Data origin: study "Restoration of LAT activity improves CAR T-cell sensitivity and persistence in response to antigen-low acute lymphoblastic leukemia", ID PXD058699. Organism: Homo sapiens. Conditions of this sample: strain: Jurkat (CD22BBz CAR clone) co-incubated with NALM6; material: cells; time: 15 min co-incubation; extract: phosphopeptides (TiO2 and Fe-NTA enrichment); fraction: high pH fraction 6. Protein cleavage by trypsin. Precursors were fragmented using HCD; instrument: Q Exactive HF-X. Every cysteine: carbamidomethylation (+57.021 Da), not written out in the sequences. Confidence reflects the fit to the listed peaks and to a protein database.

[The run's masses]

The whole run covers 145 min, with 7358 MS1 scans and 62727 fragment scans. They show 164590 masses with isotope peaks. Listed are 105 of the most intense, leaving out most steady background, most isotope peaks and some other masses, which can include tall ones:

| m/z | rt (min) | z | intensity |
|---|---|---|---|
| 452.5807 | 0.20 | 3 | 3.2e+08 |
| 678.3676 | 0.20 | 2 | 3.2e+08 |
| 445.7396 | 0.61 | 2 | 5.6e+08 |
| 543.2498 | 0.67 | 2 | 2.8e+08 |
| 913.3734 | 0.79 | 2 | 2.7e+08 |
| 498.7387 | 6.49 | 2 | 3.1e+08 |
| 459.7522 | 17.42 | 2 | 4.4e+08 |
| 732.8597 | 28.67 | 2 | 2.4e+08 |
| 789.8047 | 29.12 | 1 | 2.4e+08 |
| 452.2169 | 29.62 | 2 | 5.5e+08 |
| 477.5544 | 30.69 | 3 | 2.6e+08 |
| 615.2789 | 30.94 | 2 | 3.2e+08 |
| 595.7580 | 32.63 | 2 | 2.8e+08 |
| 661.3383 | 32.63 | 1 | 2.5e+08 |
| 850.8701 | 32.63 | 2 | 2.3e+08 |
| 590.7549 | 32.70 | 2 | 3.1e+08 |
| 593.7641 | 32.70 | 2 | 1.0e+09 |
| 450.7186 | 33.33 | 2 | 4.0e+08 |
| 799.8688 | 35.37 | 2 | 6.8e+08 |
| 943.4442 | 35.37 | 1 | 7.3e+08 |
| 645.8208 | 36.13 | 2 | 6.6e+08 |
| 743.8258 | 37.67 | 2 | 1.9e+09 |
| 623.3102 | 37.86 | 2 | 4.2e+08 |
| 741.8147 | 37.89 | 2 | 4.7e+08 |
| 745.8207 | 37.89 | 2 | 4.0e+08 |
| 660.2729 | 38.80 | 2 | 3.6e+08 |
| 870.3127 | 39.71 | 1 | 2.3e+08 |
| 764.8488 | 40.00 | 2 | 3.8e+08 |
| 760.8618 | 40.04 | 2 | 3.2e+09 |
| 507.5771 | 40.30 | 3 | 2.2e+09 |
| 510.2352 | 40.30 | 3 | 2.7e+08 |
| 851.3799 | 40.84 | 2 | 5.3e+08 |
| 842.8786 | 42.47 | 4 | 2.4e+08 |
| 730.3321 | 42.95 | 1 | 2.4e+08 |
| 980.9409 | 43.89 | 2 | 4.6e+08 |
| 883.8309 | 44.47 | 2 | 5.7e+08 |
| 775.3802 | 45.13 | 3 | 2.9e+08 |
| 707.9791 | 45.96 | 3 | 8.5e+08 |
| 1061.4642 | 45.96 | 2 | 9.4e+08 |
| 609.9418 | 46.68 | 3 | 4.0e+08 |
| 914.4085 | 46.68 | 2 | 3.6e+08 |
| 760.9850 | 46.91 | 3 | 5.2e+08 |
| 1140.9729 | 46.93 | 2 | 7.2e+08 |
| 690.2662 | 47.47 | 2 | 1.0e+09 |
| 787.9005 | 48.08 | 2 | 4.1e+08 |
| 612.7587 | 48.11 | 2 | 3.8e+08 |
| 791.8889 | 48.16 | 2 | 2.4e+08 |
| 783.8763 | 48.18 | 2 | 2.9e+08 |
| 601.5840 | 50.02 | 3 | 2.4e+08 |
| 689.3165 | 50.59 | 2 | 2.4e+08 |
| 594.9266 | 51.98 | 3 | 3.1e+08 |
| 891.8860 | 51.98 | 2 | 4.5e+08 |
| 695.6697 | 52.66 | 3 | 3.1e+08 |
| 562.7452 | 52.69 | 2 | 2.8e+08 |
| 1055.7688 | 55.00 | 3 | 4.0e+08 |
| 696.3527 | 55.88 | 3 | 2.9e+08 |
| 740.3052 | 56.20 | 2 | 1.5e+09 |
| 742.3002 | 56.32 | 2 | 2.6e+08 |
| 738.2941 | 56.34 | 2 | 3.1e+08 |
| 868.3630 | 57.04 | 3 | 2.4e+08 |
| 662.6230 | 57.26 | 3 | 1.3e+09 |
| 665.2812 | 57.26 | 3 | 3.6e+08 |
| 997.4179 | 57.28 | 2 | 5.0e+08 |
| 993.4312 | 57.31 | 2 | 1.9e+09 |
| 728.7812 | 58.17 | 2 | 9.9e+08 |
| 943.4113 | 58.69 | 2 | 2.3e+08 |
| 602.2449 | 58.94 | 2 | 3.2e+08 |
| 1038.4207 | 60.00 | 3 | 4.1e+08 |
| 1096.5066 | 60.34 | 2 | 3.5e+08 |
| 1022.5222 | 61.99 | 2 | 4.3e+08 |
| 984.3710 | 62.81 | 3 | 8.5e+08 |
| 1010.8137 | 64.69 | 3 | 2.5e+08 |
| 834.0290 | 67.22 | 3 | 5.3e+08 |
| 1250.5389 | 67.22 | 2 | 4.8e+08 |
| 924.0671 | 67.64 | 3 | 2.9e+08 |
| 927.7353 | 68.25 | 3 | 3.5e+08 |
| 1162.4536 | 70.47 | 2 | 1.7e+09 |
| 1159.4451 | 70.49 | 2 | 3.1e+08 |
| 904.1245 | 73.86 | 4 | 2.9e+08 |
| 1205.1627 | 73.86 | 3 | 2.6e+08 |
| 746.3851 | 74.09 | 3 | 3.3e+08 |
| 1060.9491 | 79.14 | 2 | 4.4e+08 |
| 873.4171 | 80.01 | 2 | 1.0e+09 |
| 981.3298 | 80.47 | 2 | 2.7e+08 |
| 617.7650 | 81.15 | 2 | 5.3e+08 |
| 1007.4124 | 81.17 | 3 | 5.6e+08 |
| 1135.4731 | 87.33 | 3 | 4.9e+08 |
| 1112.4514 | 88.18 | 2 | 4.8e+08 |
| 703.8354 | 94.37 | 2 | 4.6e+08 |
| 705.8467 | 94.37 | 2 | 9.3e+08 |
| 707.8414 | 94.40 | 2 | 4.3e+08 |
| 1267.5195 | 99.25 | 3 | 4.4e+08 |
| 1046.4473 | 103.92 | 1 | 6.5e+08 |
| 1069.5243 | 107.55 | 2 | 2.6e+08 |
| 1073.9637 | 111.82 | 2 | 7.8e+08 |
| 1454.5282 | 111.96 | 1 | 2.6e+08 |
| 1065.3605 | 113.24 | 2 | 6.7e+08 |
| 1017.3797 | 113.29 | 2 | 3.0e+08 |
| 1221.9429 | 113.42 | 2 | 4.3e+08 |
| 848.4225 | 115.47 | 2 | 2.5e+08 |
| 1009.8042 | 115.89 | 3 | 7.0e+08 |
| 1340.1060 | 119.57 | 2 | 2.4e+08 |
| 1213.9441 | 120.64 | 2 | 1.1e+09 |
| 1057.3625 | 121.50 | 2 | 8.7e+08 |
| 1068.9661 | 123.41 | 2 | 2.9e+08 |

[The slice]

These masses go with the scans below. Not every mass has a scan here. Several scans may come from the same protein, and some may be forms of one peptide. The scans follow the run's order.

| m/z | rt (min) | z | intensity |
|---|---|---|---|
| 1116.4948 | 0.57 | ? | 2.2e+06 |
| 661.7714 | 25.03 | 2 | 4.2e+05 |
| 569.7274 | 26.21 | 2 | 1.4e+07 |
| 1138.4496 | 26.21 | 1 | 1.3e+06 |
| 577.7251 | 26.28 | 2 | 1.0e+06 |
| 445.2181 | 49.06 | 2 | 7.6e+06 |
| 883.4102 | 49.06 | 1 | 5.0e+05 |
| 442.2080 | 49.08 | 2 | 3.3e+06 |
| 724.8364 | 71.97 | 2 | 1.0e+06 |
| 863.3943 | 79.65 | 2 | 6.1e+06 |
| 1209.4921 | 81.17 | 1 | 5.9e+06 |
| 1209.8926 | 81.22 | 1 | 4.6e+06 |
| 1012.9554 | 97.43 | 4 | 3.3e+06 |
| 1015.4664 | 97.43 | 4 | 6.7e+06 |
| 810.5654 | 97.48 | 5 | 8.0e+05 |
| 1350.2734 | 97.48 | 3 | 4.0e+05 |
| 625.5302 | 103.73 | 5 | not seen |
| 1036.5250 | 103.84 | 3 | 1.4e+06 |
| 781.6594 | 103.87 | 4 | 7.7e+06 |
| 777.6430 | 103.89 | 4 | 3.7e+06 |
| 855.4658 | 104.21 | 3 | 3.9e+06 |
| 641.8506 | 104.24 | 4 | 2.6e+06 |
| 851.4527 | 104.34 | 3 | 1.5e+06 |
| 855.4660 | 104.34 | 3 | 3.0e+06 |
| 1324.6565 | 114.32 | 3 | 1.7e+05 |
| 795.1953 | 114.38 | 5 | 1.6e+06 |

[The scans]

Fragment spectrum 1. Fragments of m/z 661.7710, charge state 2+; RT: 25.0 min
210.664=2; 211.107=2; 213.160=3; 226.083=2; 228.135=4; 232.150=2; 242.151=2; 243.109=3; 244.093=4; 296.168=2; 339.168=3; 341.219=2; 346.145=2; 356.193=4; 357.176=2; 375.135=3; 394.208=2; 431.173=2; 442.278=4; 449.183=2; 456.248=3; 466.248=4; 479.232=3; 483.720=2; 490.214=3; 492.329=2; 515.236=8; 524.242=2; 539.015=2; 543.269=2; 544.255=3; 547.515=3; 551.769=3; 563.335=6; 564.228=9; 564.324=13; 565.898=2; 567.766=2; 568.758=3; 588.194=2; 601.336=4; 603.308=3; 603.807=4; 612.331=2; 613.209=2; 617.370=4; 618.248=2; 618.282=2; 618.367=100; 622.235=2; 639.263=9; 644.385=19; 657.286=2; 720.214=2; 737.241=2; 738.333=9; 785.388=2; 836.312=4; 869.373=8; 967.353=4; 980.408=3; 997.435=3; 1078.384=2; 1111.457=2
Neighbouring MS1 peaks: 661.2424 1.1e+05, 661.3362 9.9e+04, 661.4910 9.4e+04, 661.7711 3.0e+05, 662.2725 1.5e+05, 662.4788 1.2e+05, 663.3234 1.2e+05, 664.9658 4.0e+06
Hits: {"INQMVCNS[Phospho]DR[Label:13C(6)]": "firm"}
Identified fragments: y2 (296.168), y5 (737.241), y6 (836.312), y7 (967.353), b2 (228.135), b3 (356.193), y4-H3PO4 (479.232), y5-H3PO4 (639.263), y5-NH3 (720.214), y6-H3PO4 (738.333), y7-H3PO4 (869.373), y8-H3PO4 (997.435), y8-NH3 (1078.384), b2-NH3 (211.107), b3-NH3 (339.168)

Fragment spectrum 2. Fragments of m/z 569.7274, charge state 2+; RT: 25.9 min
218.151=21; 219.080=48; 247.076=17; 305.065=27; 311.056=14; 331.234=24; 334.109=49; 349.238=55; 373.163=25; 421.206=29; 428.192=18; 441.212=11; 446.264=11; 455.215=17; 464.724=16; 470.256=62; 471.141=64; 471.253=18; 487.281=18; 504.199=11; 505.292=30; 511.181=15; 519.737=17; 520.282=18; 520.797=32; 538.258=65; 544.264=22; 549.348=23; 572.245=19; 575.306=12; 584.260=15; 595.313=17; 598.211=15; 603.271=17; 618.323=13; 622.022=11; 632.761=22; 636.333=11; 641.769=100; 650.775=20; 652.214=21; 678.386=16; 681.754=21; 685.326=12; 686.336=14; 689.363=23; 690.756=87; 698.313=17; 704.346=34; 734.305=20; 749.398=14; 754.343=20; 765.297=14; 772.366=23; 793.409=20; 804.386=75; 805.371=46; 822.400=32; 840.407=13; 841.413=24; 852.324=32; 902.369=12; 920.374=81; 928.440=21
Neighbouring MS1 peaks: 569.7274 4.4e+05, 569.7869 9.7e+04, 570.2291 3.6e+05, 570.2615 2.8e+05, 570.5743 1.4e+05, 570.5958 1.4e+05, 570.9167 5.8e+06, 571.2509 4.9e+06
Hits: {"SMDAMSS[Phospho]PTK[Label:2H(4)]": "tentative", "SMDAMS[Phospho]SPTK[Label:2H(4)]": "speculative"}
Identified fragments, taking the likeliest candidate: y3 (349.238), y5 (603.271), y6 (734.305), y8 (920.374), b2 (219.080), b3 (334.109), y3-H2O (331.234), y5-H3PO4 (505.292), y6-H3PO4 (636.333), y8-H3PO4 (822.400), y8-H2O (902.369)

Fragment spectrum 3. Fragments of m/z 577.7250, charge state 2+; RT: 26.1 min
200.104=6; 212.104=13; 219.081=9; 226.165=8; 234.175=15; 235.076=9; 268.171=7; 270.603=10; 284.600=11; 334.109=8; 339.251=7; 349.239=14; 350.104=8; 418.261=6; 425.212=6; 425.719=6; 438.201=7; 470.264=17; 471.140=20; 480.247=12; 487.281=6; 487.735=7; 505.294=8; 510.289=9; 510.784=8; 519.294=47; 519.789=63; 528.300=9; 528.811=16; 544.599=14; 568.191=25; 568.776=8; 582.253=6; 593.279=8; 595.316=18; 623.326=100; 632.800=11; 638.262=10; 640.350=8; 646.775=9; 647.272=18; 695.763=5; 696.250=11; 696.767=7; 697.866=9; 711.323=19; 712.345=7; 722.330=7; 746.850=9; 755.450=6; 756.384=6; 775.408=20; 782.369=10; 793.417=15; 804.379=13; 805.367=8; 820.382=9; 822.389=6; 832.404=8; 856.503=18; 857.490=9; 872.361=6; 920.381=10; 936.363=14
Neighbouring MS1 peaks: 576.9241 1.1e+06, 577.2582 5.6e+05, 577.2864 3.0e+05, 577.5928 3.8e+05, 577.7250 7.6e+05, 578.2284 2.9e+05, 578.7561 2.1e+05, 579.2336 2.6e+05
Hits: {"SM[Oxidation]DAMSS[Phospho]PTK[Label:2H(4)]": "tentative", "SMDAM[Oxidation]S[Phospho]SPTK[Label:2H(4)]": "speculative"}
Identified fragments, taking the likeliest candidate: y3 (349.239), y8 (920.381), b2 (235.076), b3 (350.104), y2-H2O (234.175), y4-H3PO4 (418.261), y5-H3PO4 (505.294), y8-H3PO4 (822.389)

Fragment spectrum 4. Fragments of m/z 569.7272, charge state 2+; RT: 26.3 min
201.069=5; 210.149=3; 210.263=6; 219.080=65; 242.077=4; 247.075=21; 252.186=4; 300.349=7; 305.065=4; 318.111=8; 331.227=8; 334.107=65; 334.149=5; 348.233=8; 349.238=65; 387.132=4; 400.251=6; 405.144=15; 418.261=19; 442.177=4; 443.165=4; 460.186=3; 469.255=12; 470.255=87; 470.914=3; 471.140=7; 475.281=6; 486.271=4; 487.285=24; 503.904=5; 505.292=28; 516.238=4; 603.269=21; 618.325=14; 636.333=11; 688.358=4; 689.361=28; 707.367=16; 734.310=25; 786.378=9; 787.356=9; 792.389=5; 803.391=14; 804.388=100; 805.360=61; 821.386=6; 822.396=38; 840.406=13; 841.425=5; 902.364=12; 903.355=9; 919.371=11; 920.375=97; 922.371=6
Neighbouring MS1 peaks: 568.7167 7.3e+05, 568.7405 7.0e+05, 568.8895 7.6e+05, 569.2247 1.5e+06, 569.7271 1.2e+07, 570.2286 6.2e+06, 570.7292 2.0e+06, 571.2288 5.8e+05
Hits: {"SMDAMSS[Phospho]PTK[Label:2H(4)]": "firm"}
Identified fragments: y2 (252.186), y3 (349.238), y4 (516.238), y5 (603.269), y6 (734.310), y8 (920.375), b2 (219.080), b3 (334.107), b4 (405.144), y3-H2O (331.227), y4-H3PO4 (418.261), y5-H3PO4 (505.292), y6-H3PO4 (636.333), y7-H3PO4 (707.367), y8-H3PO4 (822.396), y8-H2O (902.364), y8-NH3 (903.355), b2-H2O (201.069), b4-H2O (387.132), internal-MD (247.075), internal-MDA (318.111)

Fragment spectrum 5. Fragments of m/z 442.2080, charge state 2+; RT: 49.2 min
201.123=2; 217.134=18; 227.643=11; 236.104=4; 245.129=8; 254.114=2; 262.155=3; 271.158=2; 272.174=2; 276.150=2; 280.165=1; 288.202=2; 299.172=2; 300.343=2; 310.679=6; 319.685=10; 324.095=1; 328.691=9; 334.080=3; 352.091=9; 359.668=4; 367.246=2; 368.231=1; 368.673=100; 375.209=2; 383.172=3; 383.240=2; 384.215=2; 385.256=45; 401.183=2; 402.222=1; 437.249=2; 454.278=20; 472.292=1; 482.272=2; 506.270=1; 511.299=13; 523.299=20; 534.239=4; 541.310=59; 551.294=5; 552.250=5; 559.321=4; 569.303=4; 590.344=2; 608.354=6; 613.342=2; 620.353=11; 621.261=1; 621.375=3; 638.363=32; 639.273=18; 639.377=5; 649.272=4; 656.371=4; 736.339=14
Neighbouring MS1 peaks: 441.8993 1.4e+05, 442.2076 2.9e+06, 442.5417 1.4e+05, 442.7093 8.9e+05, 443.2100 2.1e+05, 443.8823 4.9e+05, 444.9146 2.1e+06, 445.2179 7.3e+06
Hits: {"FPSS[Phospho]PLR": "firm"}
Identified fragments: y2 (288.202), y3 (385.256), y4 (552.250), y6 (736.339), y6++ (368.673), b2 (245.129), y3-H2O (367.246), y3-NH3 (368.231), y4-H3PO4 (454.278), y4-H2O (534.239), y4-H3PO4++ (227.643), y5-H3PO4 (541.310), y5-H3PO4++ (271.158), y6-H3PO4 (638.363), y6-H3PO4++ (319.685), y6-H2O++ (359.668), b4-H3PO4 (401.183), a2 (217.134), internal-PSS[Phospho]-H2O (334.080), internal-PSS[Phospho] (352.091)

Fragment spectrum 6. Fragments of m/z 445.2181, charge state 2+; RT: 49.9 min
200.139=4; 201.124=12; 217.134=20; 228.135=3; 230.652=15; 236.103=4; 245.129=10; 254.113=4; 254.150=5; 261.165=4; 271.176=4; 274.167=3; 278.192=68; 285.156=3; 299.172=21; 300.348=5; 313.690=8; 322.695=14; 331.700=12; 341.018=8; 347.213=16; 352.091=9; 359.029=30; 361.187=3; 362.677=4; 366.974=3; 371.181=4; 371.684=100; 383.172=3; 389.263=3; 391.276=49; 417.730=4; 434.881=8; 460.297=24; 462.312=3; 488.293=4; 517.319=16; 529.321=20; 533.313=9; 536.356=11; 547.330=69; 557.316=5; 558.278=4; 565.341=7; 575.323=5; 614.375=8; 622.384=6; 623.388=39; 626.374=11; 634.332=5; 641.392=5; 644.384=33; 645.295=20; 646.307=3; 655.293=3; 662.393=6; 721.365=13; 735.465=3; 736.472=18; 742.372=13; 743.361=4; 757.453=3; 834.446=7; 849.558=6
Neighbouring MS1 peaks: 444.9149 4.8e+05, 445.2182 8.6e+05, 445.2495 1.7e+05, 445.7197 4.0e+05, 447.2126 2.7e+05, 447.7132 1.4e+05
Relative to scan 5, the neutral mass is about 6.02 Da heavier. Recurring here: that scan's b2. Shifted by that mass, divided by the ion's charge: that scan's y3 to 391.276, y4 to 558.278, y6 to 742.372, y6++ to 371.684.
Hits: {"FPSS[Phospho]PLR[Label:13C(6)]": "firm"}
Identified fragments: y3 (391.276), y4 (558.278), y5 (645.295), y6 (742.372), y6++ (371.684), b2 (245.129), y4-H3PO4 (460.297), y4-H3PO4++ (230.652), y5-H3PO4 (547.330), y5-H3PO4++ (274.167), y6-H3PO4 (644.384), y6-H3PO4++ (322.695), y6-H2O++ (362.677), a2 (217.134), internal-PSS[Phospho] (352.091)

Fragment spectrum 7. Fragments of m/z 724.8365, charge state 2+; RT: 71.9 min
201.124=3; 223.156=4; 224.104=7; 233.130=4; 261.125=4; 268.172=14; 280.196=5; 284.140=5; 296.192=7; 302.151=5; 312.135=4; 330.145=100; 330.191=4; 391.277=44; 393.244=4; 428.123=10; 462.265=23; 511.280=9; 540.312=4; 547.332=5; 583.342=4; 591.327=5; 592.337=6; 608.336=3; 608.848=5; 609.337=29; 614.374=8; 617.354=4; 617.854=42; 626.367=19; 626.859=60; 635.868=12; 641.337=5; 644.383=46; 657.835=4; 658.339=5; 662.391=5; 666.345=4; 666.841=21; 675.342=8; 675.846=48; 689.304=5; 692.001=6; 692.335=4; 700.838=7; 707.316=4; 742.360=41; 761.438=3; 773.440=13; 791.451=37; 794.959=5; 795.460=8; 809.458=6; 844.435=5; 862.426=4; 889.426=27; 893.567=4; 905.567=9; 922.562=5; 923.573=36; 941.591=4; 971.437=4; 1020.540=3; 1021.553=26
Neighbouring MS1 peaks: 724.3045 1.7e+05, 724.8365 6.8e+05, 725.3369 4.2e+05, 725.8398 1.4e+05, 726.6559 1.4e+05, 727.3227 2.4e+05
Hits: {"S[Phospho]PYK[Label:2H(4)]FPSS[Phospho]PLR[Label:13C(6)]": "good", "S[Phospho]PYK[Label:2H(4)]FPS[Phospho]SPLR[Label:13C(6)]": "speculative"}
Identified fragments, taking the likeliest candidate: y3 (391.277), y6 (742.360), y7 (889.426), y8 (1021.553), y8++ (511.280), y10++ (641.337), b3 (428.123), b5 (707.316), y5-H3PO4 (547.332), y6-H3PO4 (644.383), y7-H3PO4 (791.451), y8-H3PO4 (923.573), b3-H3PO4 (330.145), b4-H3PO4 (462.265), b5-H3PO4 (609.337), b5-H2O (689.304), p-H3PO4++ (675.846), internal-PY-CO (233.130), internal-PY (261.125), internal-K[Label:2H(4)]F (280.196), internal-YK[Label:2H(4)] (296.192), internal-PYK[Label:2H(4)] (393.244), internal-PYK[Label:2H(4)]F (540.312)

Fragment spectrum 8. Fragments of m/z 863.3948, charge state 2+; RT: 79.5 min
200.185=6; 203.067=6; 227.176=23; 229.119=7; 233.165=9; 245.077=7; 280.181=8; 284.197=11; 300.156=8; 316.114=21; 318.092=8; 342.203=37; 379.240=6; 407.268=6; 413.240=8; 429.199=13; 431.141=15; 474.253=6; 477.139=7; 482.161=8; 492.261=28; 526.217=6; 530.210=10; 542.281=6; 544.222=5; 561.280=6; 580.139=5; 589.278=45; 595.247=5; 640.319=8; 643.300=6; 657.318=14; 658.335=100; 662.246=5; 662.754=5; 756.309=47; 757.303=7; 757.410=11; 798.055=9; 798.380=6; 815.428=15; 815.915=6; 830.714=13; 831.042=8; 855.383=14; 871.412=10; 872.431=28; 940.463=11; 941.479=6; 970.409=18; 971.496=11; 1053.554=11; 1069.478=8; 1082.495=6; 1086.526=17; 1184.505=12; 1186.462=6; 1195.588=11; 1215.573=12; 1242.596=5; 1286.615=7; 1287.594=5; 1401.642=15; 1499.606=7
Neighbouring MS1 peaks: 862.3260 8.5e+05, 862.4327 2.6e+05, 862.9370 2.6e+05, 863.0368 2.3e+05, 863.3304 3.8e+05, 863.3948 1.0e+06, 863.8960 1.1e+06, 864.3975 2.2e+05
Hits: {"LLDAEDVDVPS[Phospho]PDEK[Label:2H(4)]": "firm"}
Identified fragments: y2 (280.181), y4 (492.261), y6 (756.309), y7 (855.383), y8 (970.409), y9 (1069.478), y10 (1184.505), y13 (1499.606), b2 (227.176), b3 (342.203), b4 (413.240), b5 (542.281), b8 (871.412), y4-H2O (474.253), y5-H3PO4 (561.280), y6-H3PO4 (658.335), y7-H3PO4 (757.410), y8-H3PO4 (872.431), y9-H3PO4 (971.496), y10-H3PO4 (1086.526), y11-H3PO4 (1215.573), y12-H3PO4 (1286.615), y13-H3PO4 (1401.642), internal-LD (229.119), internal-ED (245.077), internal-LDA (300.156), internal-DAE (316.114), internal-LDAE (429.199), internal-DAED (431.141), internal-PS[Phospho]PD (477.139)

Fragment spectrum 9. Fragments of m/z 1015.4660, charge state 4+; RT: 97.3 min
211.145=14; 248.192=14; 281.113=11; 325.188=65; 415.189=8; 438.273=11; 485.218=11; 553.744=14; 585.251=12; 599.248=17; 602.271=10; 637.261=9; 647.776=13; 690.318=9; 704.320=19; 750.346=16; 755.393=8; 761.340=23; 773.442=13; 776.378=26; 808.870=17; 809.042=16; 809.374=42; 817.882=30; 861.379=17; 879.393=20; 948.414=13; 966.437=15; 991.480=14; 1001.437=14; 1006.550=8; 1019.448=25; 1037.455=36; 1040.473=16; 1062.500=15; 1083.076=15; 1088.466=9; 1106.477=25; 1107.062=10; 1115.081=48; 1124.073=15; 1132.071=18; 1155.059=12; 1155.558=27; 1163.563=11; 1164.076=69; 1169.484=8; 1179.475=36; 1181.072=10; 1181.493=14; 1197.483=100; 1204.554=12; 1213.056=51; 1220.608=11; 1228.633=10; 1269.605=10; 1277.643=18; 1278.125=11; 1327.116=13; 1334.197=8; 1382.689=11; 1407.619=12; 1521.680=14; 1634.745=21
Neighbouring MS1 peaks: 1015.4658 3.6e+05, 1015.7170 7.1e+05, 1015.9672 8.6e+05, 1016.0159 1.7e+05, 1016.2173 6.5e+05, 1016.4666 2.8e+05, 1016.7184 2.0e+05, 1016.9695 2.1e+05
Hits: {"EGPTDHLESACPLNLPLQNNHTAADM[Oxidation]YLS[Phospho]PVR[Label:13C(6)]S[Phospho]PK[Label:2H(4)]": "fair", "EGPTDHLESACPLNLPLQNNHTAADM[Oxidation]Y[Phospho]LSPVR[Label:13C(6)]S[Phospho]PK[Label:2H(4)]": "speculative", "EGPTDHLESACPLNLPLQNNHT[Phospho]AADM[Oxidation]YLSPVR[Label:13C(6)]S[Phospho]PK[Label:2H(4)]": "speculative"}
Identified fragments, taking the likeliest candidate: y2 (248.192), y3 (415.189), y6 (773.442), y14++ (861.379), y20++ (1213.056), y20+++ (809.042), y21++ (1269.605), b6 (637.261), b7 (750.346), b8 (879.393), b10 (1037.455), b11 (1197.483), b11++ (599.248), b12++ (647.776), b13 (1407.619), b13++ (704.320), b14 (1521.680), b14++ (761.340), b15 (1634.745), b15++ (817.882), b26+++ (948.414), b28+++ (1040.473), y20-H3PO4++ (1164.076), y20-NH3++ (1204.554), y21-H3PO4++ (1220.608), y22-H3PO4++ (1277.643), y23-H3PO4++ (1334.197), y24-H3PO4++ (1382.689), b10-H2O (1019.448), b11-H2O (1179.475), b15-H2O++ (808.870), b15-NH3++ (809.374), internal-PL (211.145), internal-PLN (325.188), internal-PLNL (438.273), internal-CPLN (485.218)

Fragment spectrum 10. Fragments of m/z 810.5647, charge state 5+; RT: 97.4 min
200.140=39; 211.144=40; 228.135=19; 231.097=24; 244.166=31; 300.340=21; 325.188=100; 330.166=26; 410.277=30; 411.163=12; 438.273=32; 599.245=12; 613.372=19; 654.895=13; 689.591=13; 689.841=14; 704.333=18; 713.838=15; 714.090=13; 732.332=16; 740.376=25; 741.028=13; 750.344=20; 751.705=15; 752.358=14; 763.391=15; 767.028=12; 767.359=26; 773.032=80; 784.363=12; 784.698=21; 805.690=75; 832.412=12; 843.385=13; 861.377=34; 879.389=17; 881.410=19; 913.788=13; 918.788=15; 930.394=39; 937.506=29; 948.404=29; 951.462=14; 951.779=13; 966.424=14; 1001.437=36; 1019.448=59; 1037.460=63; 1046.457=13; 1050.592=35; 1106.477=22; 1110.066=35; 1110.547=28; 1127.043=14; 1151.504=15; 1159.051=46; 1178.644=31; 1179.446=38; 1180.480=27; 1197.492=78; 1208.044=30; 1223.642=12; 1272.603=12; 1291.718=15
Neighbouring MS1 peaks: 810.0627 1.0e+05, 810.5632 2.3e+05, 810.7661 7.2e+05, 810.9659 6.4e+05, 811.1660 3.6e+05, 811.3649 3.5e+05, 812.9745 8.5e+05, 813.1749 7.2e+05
Hits: {"EGPTDHLESACPLNLPLQNNHTAADM[Oxidation]YLS[Phospho]PVRS[Phospho]PK": "good"}
Identified fragments: y2 (244.166), y3 (411.163), y6 (763.391), y7 (930.394), y20++ (1208.044), y20+++ (805.690), y21+++ (843.385), y22+++ (881.410), y24+++ (951.462), b7 (750.344), b8 (879.389), b9 (966.424), b10 (1037.460), b11 (1197.492), b11++ (599.245), y7-H3PO4 (832.412), y20-H3PO4++ (1159.051), y22-H3PO4++ (1272.603), b7-H2O (732.332), b8-H2O (861.377), b9-H2O (948.404), b10-H2O (1019.448), internal-PLN (325.188), internal-LES (330.166), internal-PLNL (438.273)

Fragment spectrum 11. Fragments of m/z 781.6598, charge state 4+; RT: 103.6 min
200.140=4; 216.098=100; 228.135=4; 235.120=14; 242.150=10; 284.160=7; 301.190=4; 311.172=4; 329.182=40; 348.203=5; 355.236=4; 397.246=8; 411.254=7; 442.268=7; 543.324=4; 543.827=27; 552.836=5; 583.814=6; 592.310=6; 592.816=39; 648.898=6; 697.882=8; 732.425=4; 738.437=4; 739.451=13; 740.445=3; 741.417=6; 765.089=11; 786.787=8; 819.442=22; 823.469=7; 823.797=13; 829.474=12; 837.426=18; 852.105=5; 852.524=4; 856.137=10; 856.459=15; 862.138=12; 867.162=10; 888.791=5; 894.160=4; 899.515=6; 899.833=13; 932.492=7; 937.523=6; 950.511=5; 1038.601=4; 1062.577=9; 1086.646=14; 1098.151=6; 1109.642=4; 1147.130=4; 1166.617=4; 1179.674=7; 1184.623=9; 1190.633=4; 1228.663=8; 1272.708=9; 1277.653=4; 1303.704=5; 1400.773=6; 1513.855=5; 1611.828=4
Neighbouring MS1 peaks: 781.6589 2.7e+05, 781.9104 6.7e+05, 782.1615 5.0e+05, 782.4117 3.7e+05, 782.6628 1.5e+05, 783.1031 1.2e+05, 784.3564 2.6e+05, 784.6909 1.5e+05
Hits: {"TNILQYASTR[Label:13C(6)]PPTLS[Phospho]PIPHIPR[Label:13C(6)]S[Phospho]PYK[Label:2H(4)]": "fair", "TNILQYAS[Phospho]TR[Label:13C(6)]PPTLSPIPHIPR[Label:13C(6)]S[Phospho]PYK[Label:2H(4)]": "speculative", "TNILQYASTR[Label:13C(6)]PPT[Phospho]LSPIPHIPR[Label:13C(6)]S[Phospho]PYK[Label:2H(4)]": "speculative", "TNILQYAST[Phospho]R[Label:13C(6)]PPTLSPIPHIPR[Label:13C(6)]S[Phospho]PYK[Label:2H(4)]": "speculative"}
Identified fragments, taking the likeliest candidate: y3 (411.254), y6 (837.426), y7 (950.511), y9 (1184.623), y9++ (592.816), y11++ (697.882), y21++ (1277.653), y21+++ (852.105), y23+++ (932.492), b2 (216.098), b3 (329.182), b4 (442.268), y6-H3PO4 (739.451), y9-H3PO4 (1086.646), y9-H2O (1166.617), y9-H3PO4++ (543.827), y9-H2O++ (583.814), y11-H3PO4++ (648.898), y20-H3PO4++ (1147.130), y21-H3PO4++ (1228.663), b3-H2O (311.172), a3 (301.190), internal-NI-CO (200.140), internal-NI (228.135), internal-PH (235.120), internal-LQ (242.150), internal-IPH (348.203), internal-ILQ (355.236)

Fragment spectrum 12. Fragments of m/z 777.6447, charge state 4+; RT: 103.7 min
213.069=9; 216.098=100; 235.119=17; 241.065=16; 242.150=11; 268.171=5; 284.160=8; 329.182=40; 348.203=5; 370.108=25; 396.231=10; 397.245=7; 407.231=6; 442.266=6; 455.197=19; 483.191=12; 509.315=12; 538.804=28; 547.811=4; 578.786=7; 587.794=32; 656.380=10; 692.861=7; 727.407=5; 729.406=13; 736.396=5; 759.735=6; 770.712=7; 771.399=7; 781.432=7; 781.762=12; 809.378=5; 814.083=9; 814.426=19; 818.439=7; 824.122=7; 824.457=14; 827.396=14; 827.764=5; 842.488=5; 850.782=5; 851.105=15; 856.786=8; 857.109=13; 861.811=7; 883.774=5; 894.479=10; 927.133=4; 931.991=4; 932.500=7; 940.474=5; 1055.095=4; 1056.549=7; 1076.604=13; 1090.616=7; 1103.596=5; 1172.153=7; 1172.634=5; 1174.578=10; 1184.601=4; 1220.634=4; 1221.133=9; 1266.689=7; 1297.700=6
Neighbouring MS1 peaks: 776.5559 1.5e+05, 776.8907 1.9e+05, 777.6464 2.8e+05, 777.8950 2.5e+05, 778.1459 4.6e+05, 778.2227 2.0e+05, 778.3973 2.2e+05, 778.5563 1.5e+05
Hits: {"TNILQYASTRPPTLS[Phospho]PIPHIPRS[Phospho]PYK": "tentative", "TNILQYAS[Phospho]TRPPTLSPIPHIPRS[Phospho]PYK": "speculative", "TNILQYAST[Phospho]RPPTLSPIPHIPRS[Phospho]PYK": "speculative", "TNILQYASTRPPT[Phospho]LSPIPHIPRS[Phospho]PYK": "speculative"}
Identified fragments, taking the likeliest candidate: y3 (407.231), y7 (940.474), y9 (1174.578), y9++ (587.794), y11++ (692.861), y23+++ (927.133), b2 (216.098), b3 (329.182), b4 (442.266), y6-H3PO4 (729.406), y6-H2O (809.378), y7-H3PO4 (842.488), y9-H3PO4 (1076.604), y9-H3PO4++ (538.804), y9-H2O++ (578.786), y21-H3PO4++ (1220.634), internal-PH (235.119), internal-LQ (242.150), internal-IPH (348.203), y21-H3PO4++ isotope (1221.133)

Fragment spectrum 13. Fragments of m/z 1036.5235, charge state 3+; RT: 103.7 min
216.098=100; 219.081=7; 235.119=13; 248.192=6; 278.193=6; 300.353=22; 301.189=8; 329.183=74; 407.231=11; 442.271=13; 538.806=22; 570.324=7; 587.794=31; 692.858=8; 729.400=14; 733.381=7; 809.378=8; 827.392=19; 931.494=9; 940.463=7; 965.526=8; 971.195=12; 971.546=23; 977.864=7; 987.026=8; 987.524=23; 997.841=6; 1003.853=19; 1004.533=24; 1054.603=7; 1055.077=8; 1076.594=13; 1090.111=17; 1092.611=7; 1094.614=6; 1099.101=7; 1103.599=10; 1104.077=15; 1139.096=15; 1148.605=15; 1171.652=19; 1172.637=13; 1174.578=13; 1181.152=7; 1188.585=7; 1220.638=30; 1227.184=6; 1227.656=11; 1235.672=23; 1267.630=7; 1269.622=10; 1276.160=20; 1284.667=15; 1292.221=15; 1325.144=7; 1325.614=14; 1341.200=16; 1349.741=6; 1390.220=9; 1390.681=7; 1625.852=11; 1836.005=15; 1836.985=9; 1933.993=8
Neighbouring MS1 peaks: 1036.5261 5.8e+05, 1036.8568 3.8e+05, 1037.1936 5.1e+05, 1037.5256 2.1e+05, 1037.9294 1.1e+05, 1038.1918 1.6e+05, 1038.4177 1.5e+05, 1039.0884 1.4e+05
Hits: {"TNILQYASTRPPTLS[Phospho]PIPHIPRS[Phospho]PYK": "fair", "TNILQYASTRPPT[Phospho]LSPIPHIPRS[Phospho]PYK": "speculative"}
Identified fragments, taking the likeliest candidate: y3 (407.231), y6 (827.392), y7 (940.463), y9 (1174.578), y9++ (587.794), y11++ (692.858), y21++ (1269.622), b2 (216.098), b3 (329.183), b4 (442.271), b5 (570.324), b6 (733.381), b10 (1148.605), b17 (1933.993), y6-H3PO4 (729.400), y6-H2O (809.378), y9-H3PO4 (1076.594), y9-H3PO4++ (538.806), y16-H3PO4++ (931.494), y19-H3PO4++ (1103.599), y20-H3PO4++ (1139.096), y21-H3PO4++ (1220.638), y22-H3PO4++ (1284.667), y22-NH3++ (1325.144), y23-H3PO4++ (1341.200), b11-H2O (1227.656), b15-H3PO4 (1625.852), b17-H3PO4 (1836.005), b24-H2O++ (1390.681), a3 (301.189), p-H3PO4+++ (1003.853), internal-PH (235.119)

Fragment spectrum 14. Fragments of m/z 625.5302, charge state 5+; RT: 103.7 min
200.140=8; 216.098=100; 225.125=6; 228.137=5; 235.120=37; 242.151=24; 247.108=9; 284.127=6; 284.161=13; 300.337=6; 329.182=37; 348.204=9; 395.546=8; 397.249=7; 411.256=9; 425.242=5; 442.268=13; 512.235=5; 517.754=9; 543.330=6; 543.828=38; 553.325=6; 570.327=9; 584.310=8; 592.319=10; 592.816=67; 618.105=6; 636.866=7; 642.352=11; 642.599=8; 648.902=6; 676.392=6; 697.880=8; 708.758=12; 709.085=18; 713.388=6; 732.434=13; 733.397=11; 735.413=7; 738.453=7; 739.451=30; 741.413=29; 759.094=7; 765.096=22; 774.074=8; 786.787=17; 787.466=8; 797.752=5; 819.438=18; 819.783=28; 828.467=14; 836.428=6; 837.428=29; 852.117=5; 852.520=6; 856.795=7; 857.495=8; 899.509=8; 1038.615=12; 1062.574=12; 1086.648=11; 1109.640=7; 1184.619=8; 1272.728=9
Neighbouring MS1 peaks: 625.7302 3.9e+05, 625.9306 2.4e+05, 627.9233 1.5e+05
Hits: {"TNILQYASTR[Label:13C(6)]PPTLS[Phospho]PIPHIPR[Label:13C(6)]S[Phospho]PYK[Label:2H(4)]": "speculative", "TNILQYAS[Phospho]TR[Label:13C(6)]PPTLSPIPHIPR[Label:13C(6)]S[Phospho]PYK[Label:2H(4)]": "speculative", "TNILQYASTR[Label:13C(6)]PPT[Phospho]LSPIPHIPR[Label:13C(6)]S[Phospho]PYK[Label:2H(4)]": "speculative", "TNILQYAST[Phospho]R[Label:13C(6)]PPTLSPIPHIPR[Label:13C(6)]S[Phospho]PYK[Label:2H(4)]": "speculative"}
Identified fragments, taking the likeliest candidate: y3 (411.256), y6 (837.428), y9 (1184.619), y9++ (592.816), y9+++ (395.546), y11++ (697.880), y19+++ (774.074), y20+++ (797.752), y21+++ (852.117), b2 (216.098), b3 (329.182), b4 (442.268), b5 (570.327), b6 (733.397), y6-H3PO4 (739.451), y9-H3PO4 (1086.648), y9-H3PO4++ (543.828), y9-NH3++ (584.310), y11-H3PO4++ (648.902), b4-NH3 (425.242), internal-NI-CO (200.140), internal-NI (228.137), internal-PH (235.120), internal-LQ (242.151), internal-IPH (348.204)

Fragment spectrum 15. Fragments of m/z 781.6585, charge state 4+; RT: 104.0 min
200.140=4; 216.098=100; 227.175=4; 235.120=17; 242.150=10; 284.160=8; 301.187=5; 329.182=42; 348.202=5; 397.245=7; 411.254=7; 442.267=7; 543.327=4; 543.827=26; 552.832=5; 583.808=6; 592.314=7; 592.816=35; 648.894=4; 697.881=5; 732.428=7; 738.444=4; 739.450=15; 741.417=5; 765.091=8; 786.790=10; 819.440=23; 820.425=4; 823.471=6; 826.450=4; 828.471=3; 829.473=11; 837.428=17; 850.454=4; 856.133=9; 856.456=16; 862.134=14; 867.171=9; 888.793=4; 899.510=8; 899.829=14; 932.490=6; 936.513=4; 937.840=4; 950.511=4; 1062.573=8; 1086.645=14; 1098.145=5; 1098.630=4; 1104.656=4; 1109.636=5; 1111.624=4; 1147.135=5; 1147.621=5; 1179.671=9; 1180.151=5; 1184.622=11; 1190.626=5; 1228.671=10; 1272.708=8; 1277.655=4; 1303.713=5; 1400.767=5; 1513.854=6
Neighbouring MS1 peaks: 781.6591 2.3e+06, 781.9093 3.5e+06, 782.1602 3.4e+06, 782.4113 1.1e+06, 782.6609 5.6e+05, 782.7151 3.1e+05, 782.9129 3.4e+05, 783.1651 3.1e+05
Hits: {"TNILQYASTR[Label:13C(6)]PPTLS[Phospho]PIPHIPR[Label:13C(6)]S[Phospho]PYK[Label:2H(4)]": "fair", "TNILQYASTR[Label:13C(6)]PPT[Phospho]LSPIPHIPR[Label:13C(6)]S[Phospho]PYK[Label:2H(4)]": "speculative"}
Identified fragments, taking the likeliest candidate: y3 (411.254), y6 (837.428), y7 (950.511), y9 (1184.622), y9++ (592.816), y11++ (697.881), y21++ (1277.655), y23+++ (932.490), b2 (216.098), b3 (329.182), b4 (442.267), y6-H3PO4 (739.450), y9-H3PO4 (1086.645), y9-H3PO4++ (543.827), y9-H2O++ (583.808), y11-H3PO4++ (648.894), y16-H3PO4++ (936.513), y19-H3PO4++ (1111.624), y20-H3PO4++ (1147.135), y21-H3PO4++ (1228.671), a3 (301.187), internal-IL (227.175), internal-PH (235.120), internal-LQ (242.150), internal-IPH (348.202)

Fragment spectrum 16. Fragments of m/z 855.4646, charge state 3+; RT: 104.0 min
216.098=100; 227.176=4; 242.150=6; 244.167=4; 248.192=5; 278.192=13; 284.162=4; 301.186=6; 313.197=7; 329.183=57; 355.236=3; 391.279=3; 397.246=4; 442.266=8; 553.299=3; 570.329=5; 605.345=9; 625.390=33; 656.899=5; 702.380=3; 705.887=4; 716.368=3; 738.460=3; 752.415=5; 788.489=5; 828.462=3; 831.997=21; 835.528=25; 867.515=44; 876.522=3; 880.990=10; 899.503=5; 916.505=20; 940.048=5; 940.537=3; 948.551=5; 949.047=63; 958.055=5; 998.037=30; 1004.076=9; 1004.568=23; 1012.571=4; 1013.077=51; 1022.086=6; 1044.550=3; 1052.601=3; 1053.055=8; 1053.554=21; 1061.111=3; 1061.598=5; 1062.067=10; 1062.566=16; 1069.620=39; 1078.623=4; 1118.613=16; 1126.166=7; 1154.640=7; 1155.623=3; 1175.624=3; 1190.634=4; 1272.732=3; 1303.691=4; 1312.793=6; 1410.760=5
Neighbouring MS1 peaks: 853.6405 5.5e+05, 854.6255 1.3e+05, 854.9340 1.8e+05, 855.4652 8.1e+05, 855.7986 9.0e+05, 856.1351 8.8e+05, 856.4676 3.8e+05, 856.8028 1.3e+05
Hits: {"TNILQYASTR[Label:13C(6)]PPTLS[Phospho]PIPHIPR[Label:13C(6)]": "good", "TNILQYASTR[Label:13C(6)]PPT[Phospho]LSPIPHIPR[Label:13C(6)]": "speculative"}
Identified fragments, taking the likeliest candidate: y2 (278.192), y3 (391.279), y5 (625.390), y5++ (313.197), y6 (738.460), y7 (835.528), y12 (1410.760), y12++ (705.887), y15++ (880.990), y16++ (916.505), y17++ (998.037), y18++ (1062.067), y19++ (1118.613), b2 (216.098), b3 (329.183), b4 (442.266), b5 (570.329), b10 (1154.640), y12-H3PO4 (1312.793), y12-H3PO4++ (656.899), y14-H3PO4++ (788.489), y14-H2O++ (828.462), y15-H3PO4++ (831.997), y16-H3PO4++ (867.515), y17-H3PO4++ (949.047), y18-H3PO4++ (1013.077), y18-H2O++ (1053.055), y18-NH3++ (1053.554), y19-H3PO4++ (1069.620), y20-H3PO4++ (1126.166), b5-NH3 (553.299), b6-NH3 (716.368), a3 (301.186), internal-IL (227.176), internal-LQ (242.150), internal-ILQ (355.236), y18++ isotope (1062.566)

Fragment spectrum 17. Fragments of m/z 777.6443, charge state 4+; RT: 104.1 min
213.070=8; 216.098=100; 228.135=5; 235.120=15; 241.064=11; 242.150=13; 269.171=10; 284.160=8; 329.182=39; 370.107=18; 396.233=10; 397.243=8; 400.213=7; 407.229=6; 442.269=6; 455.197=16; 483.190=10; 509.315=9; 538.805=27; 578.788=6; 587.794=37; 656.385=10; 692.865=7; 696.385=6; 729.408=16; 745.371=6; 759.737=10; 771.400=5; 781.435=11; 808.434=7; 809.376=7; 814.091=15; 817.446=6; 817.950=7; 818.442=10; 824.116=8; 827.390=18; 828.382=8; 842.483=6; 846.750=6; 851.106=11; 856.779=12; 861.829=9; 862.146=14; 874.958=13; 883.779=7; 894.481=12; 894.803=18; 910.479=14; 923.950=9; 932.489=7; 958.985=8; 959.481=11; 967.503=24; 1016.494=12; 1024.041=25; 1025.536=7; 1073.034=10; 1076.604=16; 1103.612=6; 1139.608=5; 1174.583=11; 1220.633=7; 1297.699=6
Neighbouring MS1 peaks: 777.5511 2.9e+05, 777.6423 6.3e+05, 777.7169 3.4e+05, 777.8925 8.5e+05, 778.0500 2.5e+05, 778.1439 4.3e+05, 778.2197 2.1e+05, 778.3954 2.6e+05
Compared with scan 16, this peptide measures about 543.18 Da heavier. Recurring here: scan 16's b2, b3 and b4.
Hits: {"TNILQYASTRPPTLS[Phospho]PIPHIPRS[Phospho]PYK": "tentative", "TNILQYAS[Phospho]TRPPTLSPIPHIPRS[Phospho]PYK": "speculative", "TNILQYASTRPPT[Phospho]LSPIPHIPRS[Phospho]PYK": "speculative", "TNILQYAST[Phospho]RPPTLSPIPHIPRS[Phospho]PYK": "speculative"}
Identified fragments, taking the likeliest candidate: y3 (407.229), y6 (827.390), y9 (1174.583), y9++ (587.794), y11++ (692.865), y21+++ (846.750), b2 (216.098), b3 (329.182), b4 (442.269), b17++ (967.503), y6-H3PO4 (729.408), y6-H2O (809.376), y7-H3PO4 (842.483), y9-H3PO4 (1076.604), y9-H3PO4++ (538.805), y9-H2O++ (578.788), y21-H3PO4++ (1220.633), b17-NH3++ (958.985), internal-NI (228.135), internal-PH (235.120), internal-LQ (242.150), b17-NH3++ isotope (959.481)

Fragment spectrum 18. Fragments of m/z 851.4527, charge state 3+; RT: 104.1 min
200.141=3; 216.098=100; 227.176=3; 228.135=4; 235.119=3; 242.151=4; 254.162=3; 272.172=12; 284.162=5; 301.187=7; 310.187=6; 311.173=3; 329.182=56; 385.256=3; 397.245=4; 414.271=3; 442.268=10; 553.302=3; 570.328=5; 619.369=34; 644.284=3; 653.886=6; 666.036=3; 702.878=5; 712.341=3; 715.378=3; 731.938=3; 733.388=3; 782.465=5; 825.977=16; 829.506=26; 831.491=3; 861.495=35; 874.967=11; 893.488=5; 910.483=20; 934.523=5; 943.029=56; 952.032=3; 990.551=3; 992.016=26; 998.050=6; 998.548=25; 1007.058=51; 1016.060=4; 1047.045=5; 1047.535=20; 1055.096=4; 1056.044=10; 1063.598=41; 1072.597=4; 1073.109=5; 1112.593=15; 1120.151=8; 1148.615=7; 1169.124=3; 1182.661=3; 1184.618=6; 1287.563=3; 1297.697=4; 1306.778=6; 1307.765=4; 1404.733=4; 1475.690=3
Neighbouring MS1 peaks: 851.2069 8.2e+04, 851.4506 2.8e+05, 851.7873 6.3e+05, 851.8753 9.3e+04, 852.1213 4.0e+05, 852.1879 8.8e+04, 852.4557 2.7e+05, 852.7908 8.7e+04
Compared with scan 16, this peptide measures about 12.04 Da lighter. The peaks in common include scan 16's b2, b3, b4 and b5. Moved by the same mass, divided by the ion's charge: that scan's y15++ to 874.967, y16++ to 910.483, y17++ to 992.016, y18++ to 1056.044, y19++ to 1112.593.
Hits: {"TNILQYASTRPPTLS[Phospho]PIPHIPR": "good", "TNILQYASTRPPT[Phospho]LSPIPHIPR": "speculative"}
Identified fragments, taking the likeliest candidate: y2 (272.172), y3 (385.256), y5 (619.369), y5++ (310.187), y7 (829.506), y12 (1404.733), y12++ (702.878), y15++ (874.967), y16++ (910.483), y17++ (992.016), y18++ (1056.044), y19++ (1112.593), y20++ (1169.124), b2 (216.098), b3 (329.182), b4 (442.268), b5 (570.328), b6 (733.388), b10 (1148.615), y2-H2O (254.162), y12-H3PO4 (1306.778), y12-H3PO4++ (653.886), y13-H3PO4++ (731.938), y14-H3PO4++ (782.465), y15-H3PO4++ (825.977), y16-H3PO4++ (861.495), y17-H3PO4++ (943.029), y18-H3PO4++ (1007.058), y18-H2O++ (1047.045), y18-NH3++ (1047.535), y19-H3PO4++ (1063.598), y20-H3PO4++ (1120.151), b3-H2O (311.173), b5-NH3 (553.302), b6-H2O (715.378), a3 (301.187), a4 (414.271), internal-NI-CO (200.141), internal-IL (227.176), internal-NI (228.135), internal-PH (235.119), internal-LQ (242.151)

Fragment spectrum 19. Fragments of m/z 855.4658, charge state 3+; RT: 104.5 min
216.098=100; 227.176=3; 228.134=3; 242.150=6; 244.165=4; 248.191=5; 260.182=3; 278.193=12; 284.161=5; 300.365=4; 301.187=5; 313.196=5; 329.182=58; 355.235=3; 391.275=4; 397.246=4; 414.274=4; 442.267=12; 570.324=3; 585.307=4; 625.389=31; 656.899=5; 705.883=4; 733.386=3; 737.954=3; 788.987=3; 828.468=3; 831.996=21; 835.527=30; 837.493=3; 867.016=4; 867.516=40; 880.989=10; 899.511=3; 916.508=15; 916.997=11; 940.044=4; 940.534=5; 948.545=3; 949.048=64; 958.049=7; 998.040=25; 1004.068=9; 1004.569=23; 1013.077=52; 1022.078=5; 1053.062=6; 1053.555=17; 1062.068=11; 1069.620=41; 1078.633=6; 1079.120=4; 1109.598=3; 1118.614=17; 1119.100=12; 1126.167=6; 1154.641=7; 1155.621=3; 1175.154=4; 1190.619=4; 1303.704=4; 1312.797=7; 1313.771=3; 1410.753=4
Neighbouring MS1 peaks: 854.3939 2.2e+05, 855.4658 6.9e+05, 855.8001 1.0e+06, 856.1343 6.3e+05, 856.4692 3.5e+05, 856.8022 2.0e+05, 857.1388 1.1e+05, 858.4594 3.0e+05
The same precursor as scan 16 and at about the same time. Shared peaks include that scan's y7, y12, y12++, y15++, y16++, y17++, y18++ and y19++.
Hits: {"TNILQYASTR[Label:13C(6)]PPTLS[Phospho]PIPHIPR[Label:13C(6)]": "good", "TNILQYASTR[Label:13C(6)]PPT[Phospho]LSPIPHIPR[Label:13C(6)]": "speculative"}
Identified fragments, taking the likeliest candidate: y2 (278.193), y3 (391.275), y5 (625.389), y5++ (313.196), y7 (835.527), y12 (1410.753), y12++ (705.883), y15++ (880.989), y16++ (916.508), y17++ (998.040), y18++ (1062.068), y19++ (1118.614), y20++ (1175.154), b2 (216.098), b3 (329.182), b4 (442.267), b5 (570.324), b6 (733.386), b10 (1154.641), y2-H2O (260.182), y12-H3PO4 (1312.797), y12-H3PO4++ (656.899), y13-H3PO4++ (737.954), y14-H2O++ (828.468), y15-H3PO4++ (831.996), y16-H3PO4++ (867.516), y17-H3PO4++ (949.048), y18-H3PO4++ (1013.077), y18-H2O++ (1053.062), y18-NH3++ (1053.555), y19-H3PO4++ (1069.620), y19-H2O++ (1109.598), y20-H3PO4++ (1126.167), a3 (301.187), a4 (414.274), internal-IL (227.176), internal-NI (228.134), internal-LQ (242.150), internal-ILQ (355.235)

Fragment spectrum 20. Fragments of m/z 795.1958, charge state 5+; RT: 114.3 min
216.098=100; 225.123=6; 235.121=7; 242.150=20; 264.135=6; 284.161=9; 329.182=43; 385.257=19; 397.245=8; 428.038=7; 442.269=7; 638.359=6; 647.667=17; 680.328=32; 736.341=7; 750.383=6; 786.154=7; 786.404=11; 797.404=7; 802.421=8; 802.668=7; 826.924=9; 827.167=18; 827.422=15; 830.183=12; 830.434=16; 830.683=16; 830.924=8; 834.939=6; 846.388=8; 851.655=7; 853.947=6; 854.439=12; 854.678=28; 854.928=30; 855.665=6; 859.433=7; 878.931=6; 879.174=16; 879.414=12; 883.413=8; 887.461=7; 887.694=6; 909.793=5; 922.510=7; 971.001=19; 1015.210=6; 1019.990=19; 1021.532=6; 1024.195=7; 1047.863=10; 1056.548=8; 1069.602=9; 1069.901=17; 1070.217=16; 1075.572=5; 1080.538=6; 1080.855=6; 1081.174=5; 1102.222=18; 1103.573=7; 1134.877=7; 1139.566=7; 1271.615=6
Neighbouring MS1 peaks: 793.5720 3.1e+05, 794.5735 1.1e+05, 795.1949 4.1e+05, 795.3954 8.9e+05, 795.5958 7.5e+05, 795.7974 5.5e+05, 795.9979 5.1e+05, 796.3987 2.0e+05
Hits: {"TNILQYASTRPPTLS[Phospho]PIPHIPRS[Phospho]PYKFPSS[Phospho]PLR": "tentative", "TNILQYAS[Phospho]TRPPTLSPIPHIPRS[Phospho]PYKFPSS[Phospho]PLR": "speculative", "TNILQYASTRPPTLS[Phospho]PIPHIPRS[Phospho]PYKFPS[Phospho]SPLR": "speculative", "TNILQYAST[Phospho]RPPTLSPIPHIPRS[Phospho]PYKFPSS[Phospho]PLR": "speculative"}
Identified fragments, taking the likeliest candidate: y3 (385.257), y6 (736.341), y7 (883.413), y10 (1271.615), y13++ (846.388), y16++ (1019.990), y16+++ (680.328), y18+++ (750.383), y27+++ (1080.538), y28+++ (1134.877), b2 (216.098), b3 (329.182), b4 (442.269), y6-H3PO4 (638.359), y13-H3PO4++ (797.404), y14-H3PO4++ (853.947), y16-H3PO4++ (971.001), b7-H2O (786.404)

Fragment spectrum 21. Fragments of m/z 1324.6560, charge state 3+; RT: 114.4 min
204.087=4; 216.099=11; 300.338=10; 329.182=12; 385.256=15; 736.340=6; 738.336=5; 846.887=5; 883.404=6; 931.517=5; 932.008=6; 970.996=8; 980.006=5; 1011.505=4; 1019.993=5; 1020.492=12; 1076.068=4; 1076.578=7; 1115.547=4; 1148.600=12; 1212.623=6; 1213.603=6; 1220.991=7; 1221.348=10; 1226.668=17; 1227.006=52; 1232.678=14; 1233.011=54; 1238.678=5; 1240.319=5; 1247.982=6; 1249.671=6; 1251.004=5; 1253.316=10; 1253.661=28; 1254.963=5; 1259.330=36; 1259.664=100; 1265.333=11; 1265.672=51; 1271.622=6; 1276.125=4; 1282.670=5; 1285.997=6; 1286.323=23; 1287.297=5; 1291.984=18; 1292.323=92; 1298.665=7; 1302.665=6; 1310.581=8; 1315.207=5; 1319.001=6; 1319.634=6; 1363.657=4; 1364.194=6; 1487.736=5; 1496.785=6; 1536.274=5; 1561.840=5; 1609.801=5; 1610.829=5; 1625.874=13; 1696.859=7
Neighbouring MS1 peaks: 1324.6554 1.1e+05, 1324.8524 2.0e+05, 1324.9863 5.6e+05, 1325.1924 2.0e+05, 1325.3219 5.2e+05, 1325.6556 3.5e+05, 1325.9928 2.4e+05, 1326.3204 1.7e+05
Compared with scan 18, the neutral mass is about 1419.61 Da heavier. The peaks in common include that scan's b2, b3 and b10. Shifted by that mass, divided by the ion's charge: that scan's y5++ to 1019.993 (y16++ here).
Hits: {"TNILQYASTRPPTLS[Phospho]PIPHIPRS[Phospho]PYKFPSS[Phospho]PLR": "fair", "TNILQYASTRPPTLS[Phospho]PIPHIPRS[Phospho]PYKFPS[Phospho]SPLR": "speculative"}
Identified fragments, taking the likeliest candidate: y3 (385.256), y6 (736.340), y7 (883.404), y8 (1011.505), y10 (1271.622), y16++ (1019.993), b2 (216.099), b3 (329.182), b10 (1148.600), y16-H3PO4++ (970.996), y18-H3PO4++ (1076.068), b15-H3PO4 (1625.874), b26-H2O++ (1536.274), b27-H2O++ (1609.801), p-H3PO4+++ (1291.984), y16++ isotope (1020.492), y18-H3PO4++ isotope (1076.578)

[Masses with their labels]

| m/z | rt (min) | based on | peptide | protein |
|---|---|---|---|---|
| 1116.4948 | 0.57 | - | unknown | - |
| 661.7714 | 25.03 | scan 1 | INQMVCNS[Phospho]DR[Label:13C(6)] | RB1 |
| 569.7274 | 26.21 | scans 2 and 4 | SMDAMSS[Phospho]PTK[Label:2H(4)] | MACF1 |
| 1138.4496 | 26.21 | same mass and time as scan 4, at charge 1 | SMDAMSS[Phospho]PTK[Label:2H(4)] | MACF1 |
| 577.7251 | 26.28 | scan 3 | SM[Oxidation]DAMSS[Phospho]PTK[Label:2H(4)] (only a guess) | MACF1, if the peptide is right |
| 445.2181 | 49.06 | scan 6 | FPSS[Phospho]PLR[Label:13C(6)] | RB1 |
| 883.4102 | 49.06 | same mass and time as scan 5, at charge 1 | FPSS[Phospho]PLR | RB1 |
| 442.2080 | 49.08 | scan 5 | FPSS[Phospho]PLR | RB1 |
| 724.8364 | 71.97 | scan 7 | S[Phospho]PYK[Label:2H(4)]FPSS[Phospho]PLR[Label:13C(6)] (site uncertain) | RB1 |
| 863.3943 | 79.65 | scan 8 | LLDAEDVDVPS[Phospho]PDEK[Label:2H(4)] | MACF1 |
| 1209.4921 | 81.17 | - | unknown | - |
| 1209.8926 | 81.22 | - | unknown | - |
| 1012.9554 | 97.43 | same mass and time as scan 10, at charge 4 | EGPTDHLESACPLNLPLQNNHTAADM[Oxidation]YLS[Phospho]PVRS[Phospho]PK | RB1 |
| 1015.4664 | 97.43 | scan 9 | EGPTDHLESACPLNLPLQNNHTAADM[Oxidation]YLS[Phospho]PVR[Label:13C(6)]S[Phospho]PK[Label:2H(4)] (site uncertain) | RB1 |
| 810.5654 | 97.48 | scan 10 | EGPTDHLESACPLNLPLQNNHTAADM[Oxidation]YLS[Phospho]PVRS[Phospho]PK | RB1 |
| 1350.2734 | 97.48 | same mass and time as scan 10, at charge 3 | EGPTDHLESACPLNLPLQNNHTAADM[Oxidation]YLS[Phospho]PVRS[Phospho]PK | RB1 |
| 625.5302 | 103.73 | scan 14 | TNILQYASTR[Label:13C(6)]PPTLS[Phospho]PIPHIPR[Label:13C(6)]S[Phospho]PYK[Label:2H(4)] (site uncertain) | RB1 |
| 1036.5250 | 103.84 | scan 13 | TNILQYASTRPPTLS[Phospho]PIPHIPRS[Phospho]PYK (site uncertain) | RB1 |
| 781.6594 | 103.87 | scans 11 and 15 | TNILQYASTR[Label:13C(6)]PPTLS[Phospho]PIPHIPR[Label:13C(6)]S[Phospho]PYK[Label:2H(4)] (site uncertain) | RB1 |
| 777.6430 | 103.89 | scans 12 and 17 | TNILQYASTRPPTLS[Phospho]PIPHIPRS[Phospho]PYK (site uncertain) | RB1 |
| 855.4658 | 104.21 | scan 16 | TNILQYASTR[Label:13C(6)]PPTLS[Phospho]PIPHIPR[Label:13C(6)] (site uncertain) | RB1 |
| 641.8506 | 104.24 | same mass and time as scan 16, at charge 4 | TNILQYASTR[Label:13C(6)]PPTLS[Phospho]PIPHIPR[Label:13C(6)] (site uncertain) | RB1 |
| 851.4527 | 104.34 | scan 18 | TNILQYASTRPPTLS[Phospho]PIPHIPR (site uncertain) | RB1 |
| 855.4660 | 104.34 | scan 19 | TNILQYASTR[Label:13C(6)]PPTLS[Phospho]PIPHIPR[Label:13C(6)] (site uncertain) | RB1 |
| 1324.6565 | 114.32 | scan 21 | TNILQYASTRPPTLS[Phospho]PIPHIPRS[Phospho]PYKFPSS[Phospho]PLR (uncertain) | RB1, if the peptide is right |
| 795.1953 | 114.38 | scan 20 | TNILQYASTRPPTLS[Phospho]PIPHIPRS[Phospho]PYKFPSS[Phospho]PLR (only a guess) | RB1, if the peptide is right |

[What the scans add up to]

- Scans 1, 5, 6, 7, 9, 10, 11, 12, 13, 14, 15, 16, 17, 18 and 19: 6 peptides of Retinoblastoma-associated protein (RB1, P06400). These scans cover residues 580-614, 766-798 and 848-857 of its 928 residues. Scans 20 and 21 may belong here too.
- Scans 2, 4 and 8: 2 peptides of Microtubule-actin cross-linking factor 1, isoforms 1/2/3/4/5 (MACF1, Q9UPN3). These scans cover residues 270-284 and 4490-4499 of its 7388 residues. Scan 3 may belong here too.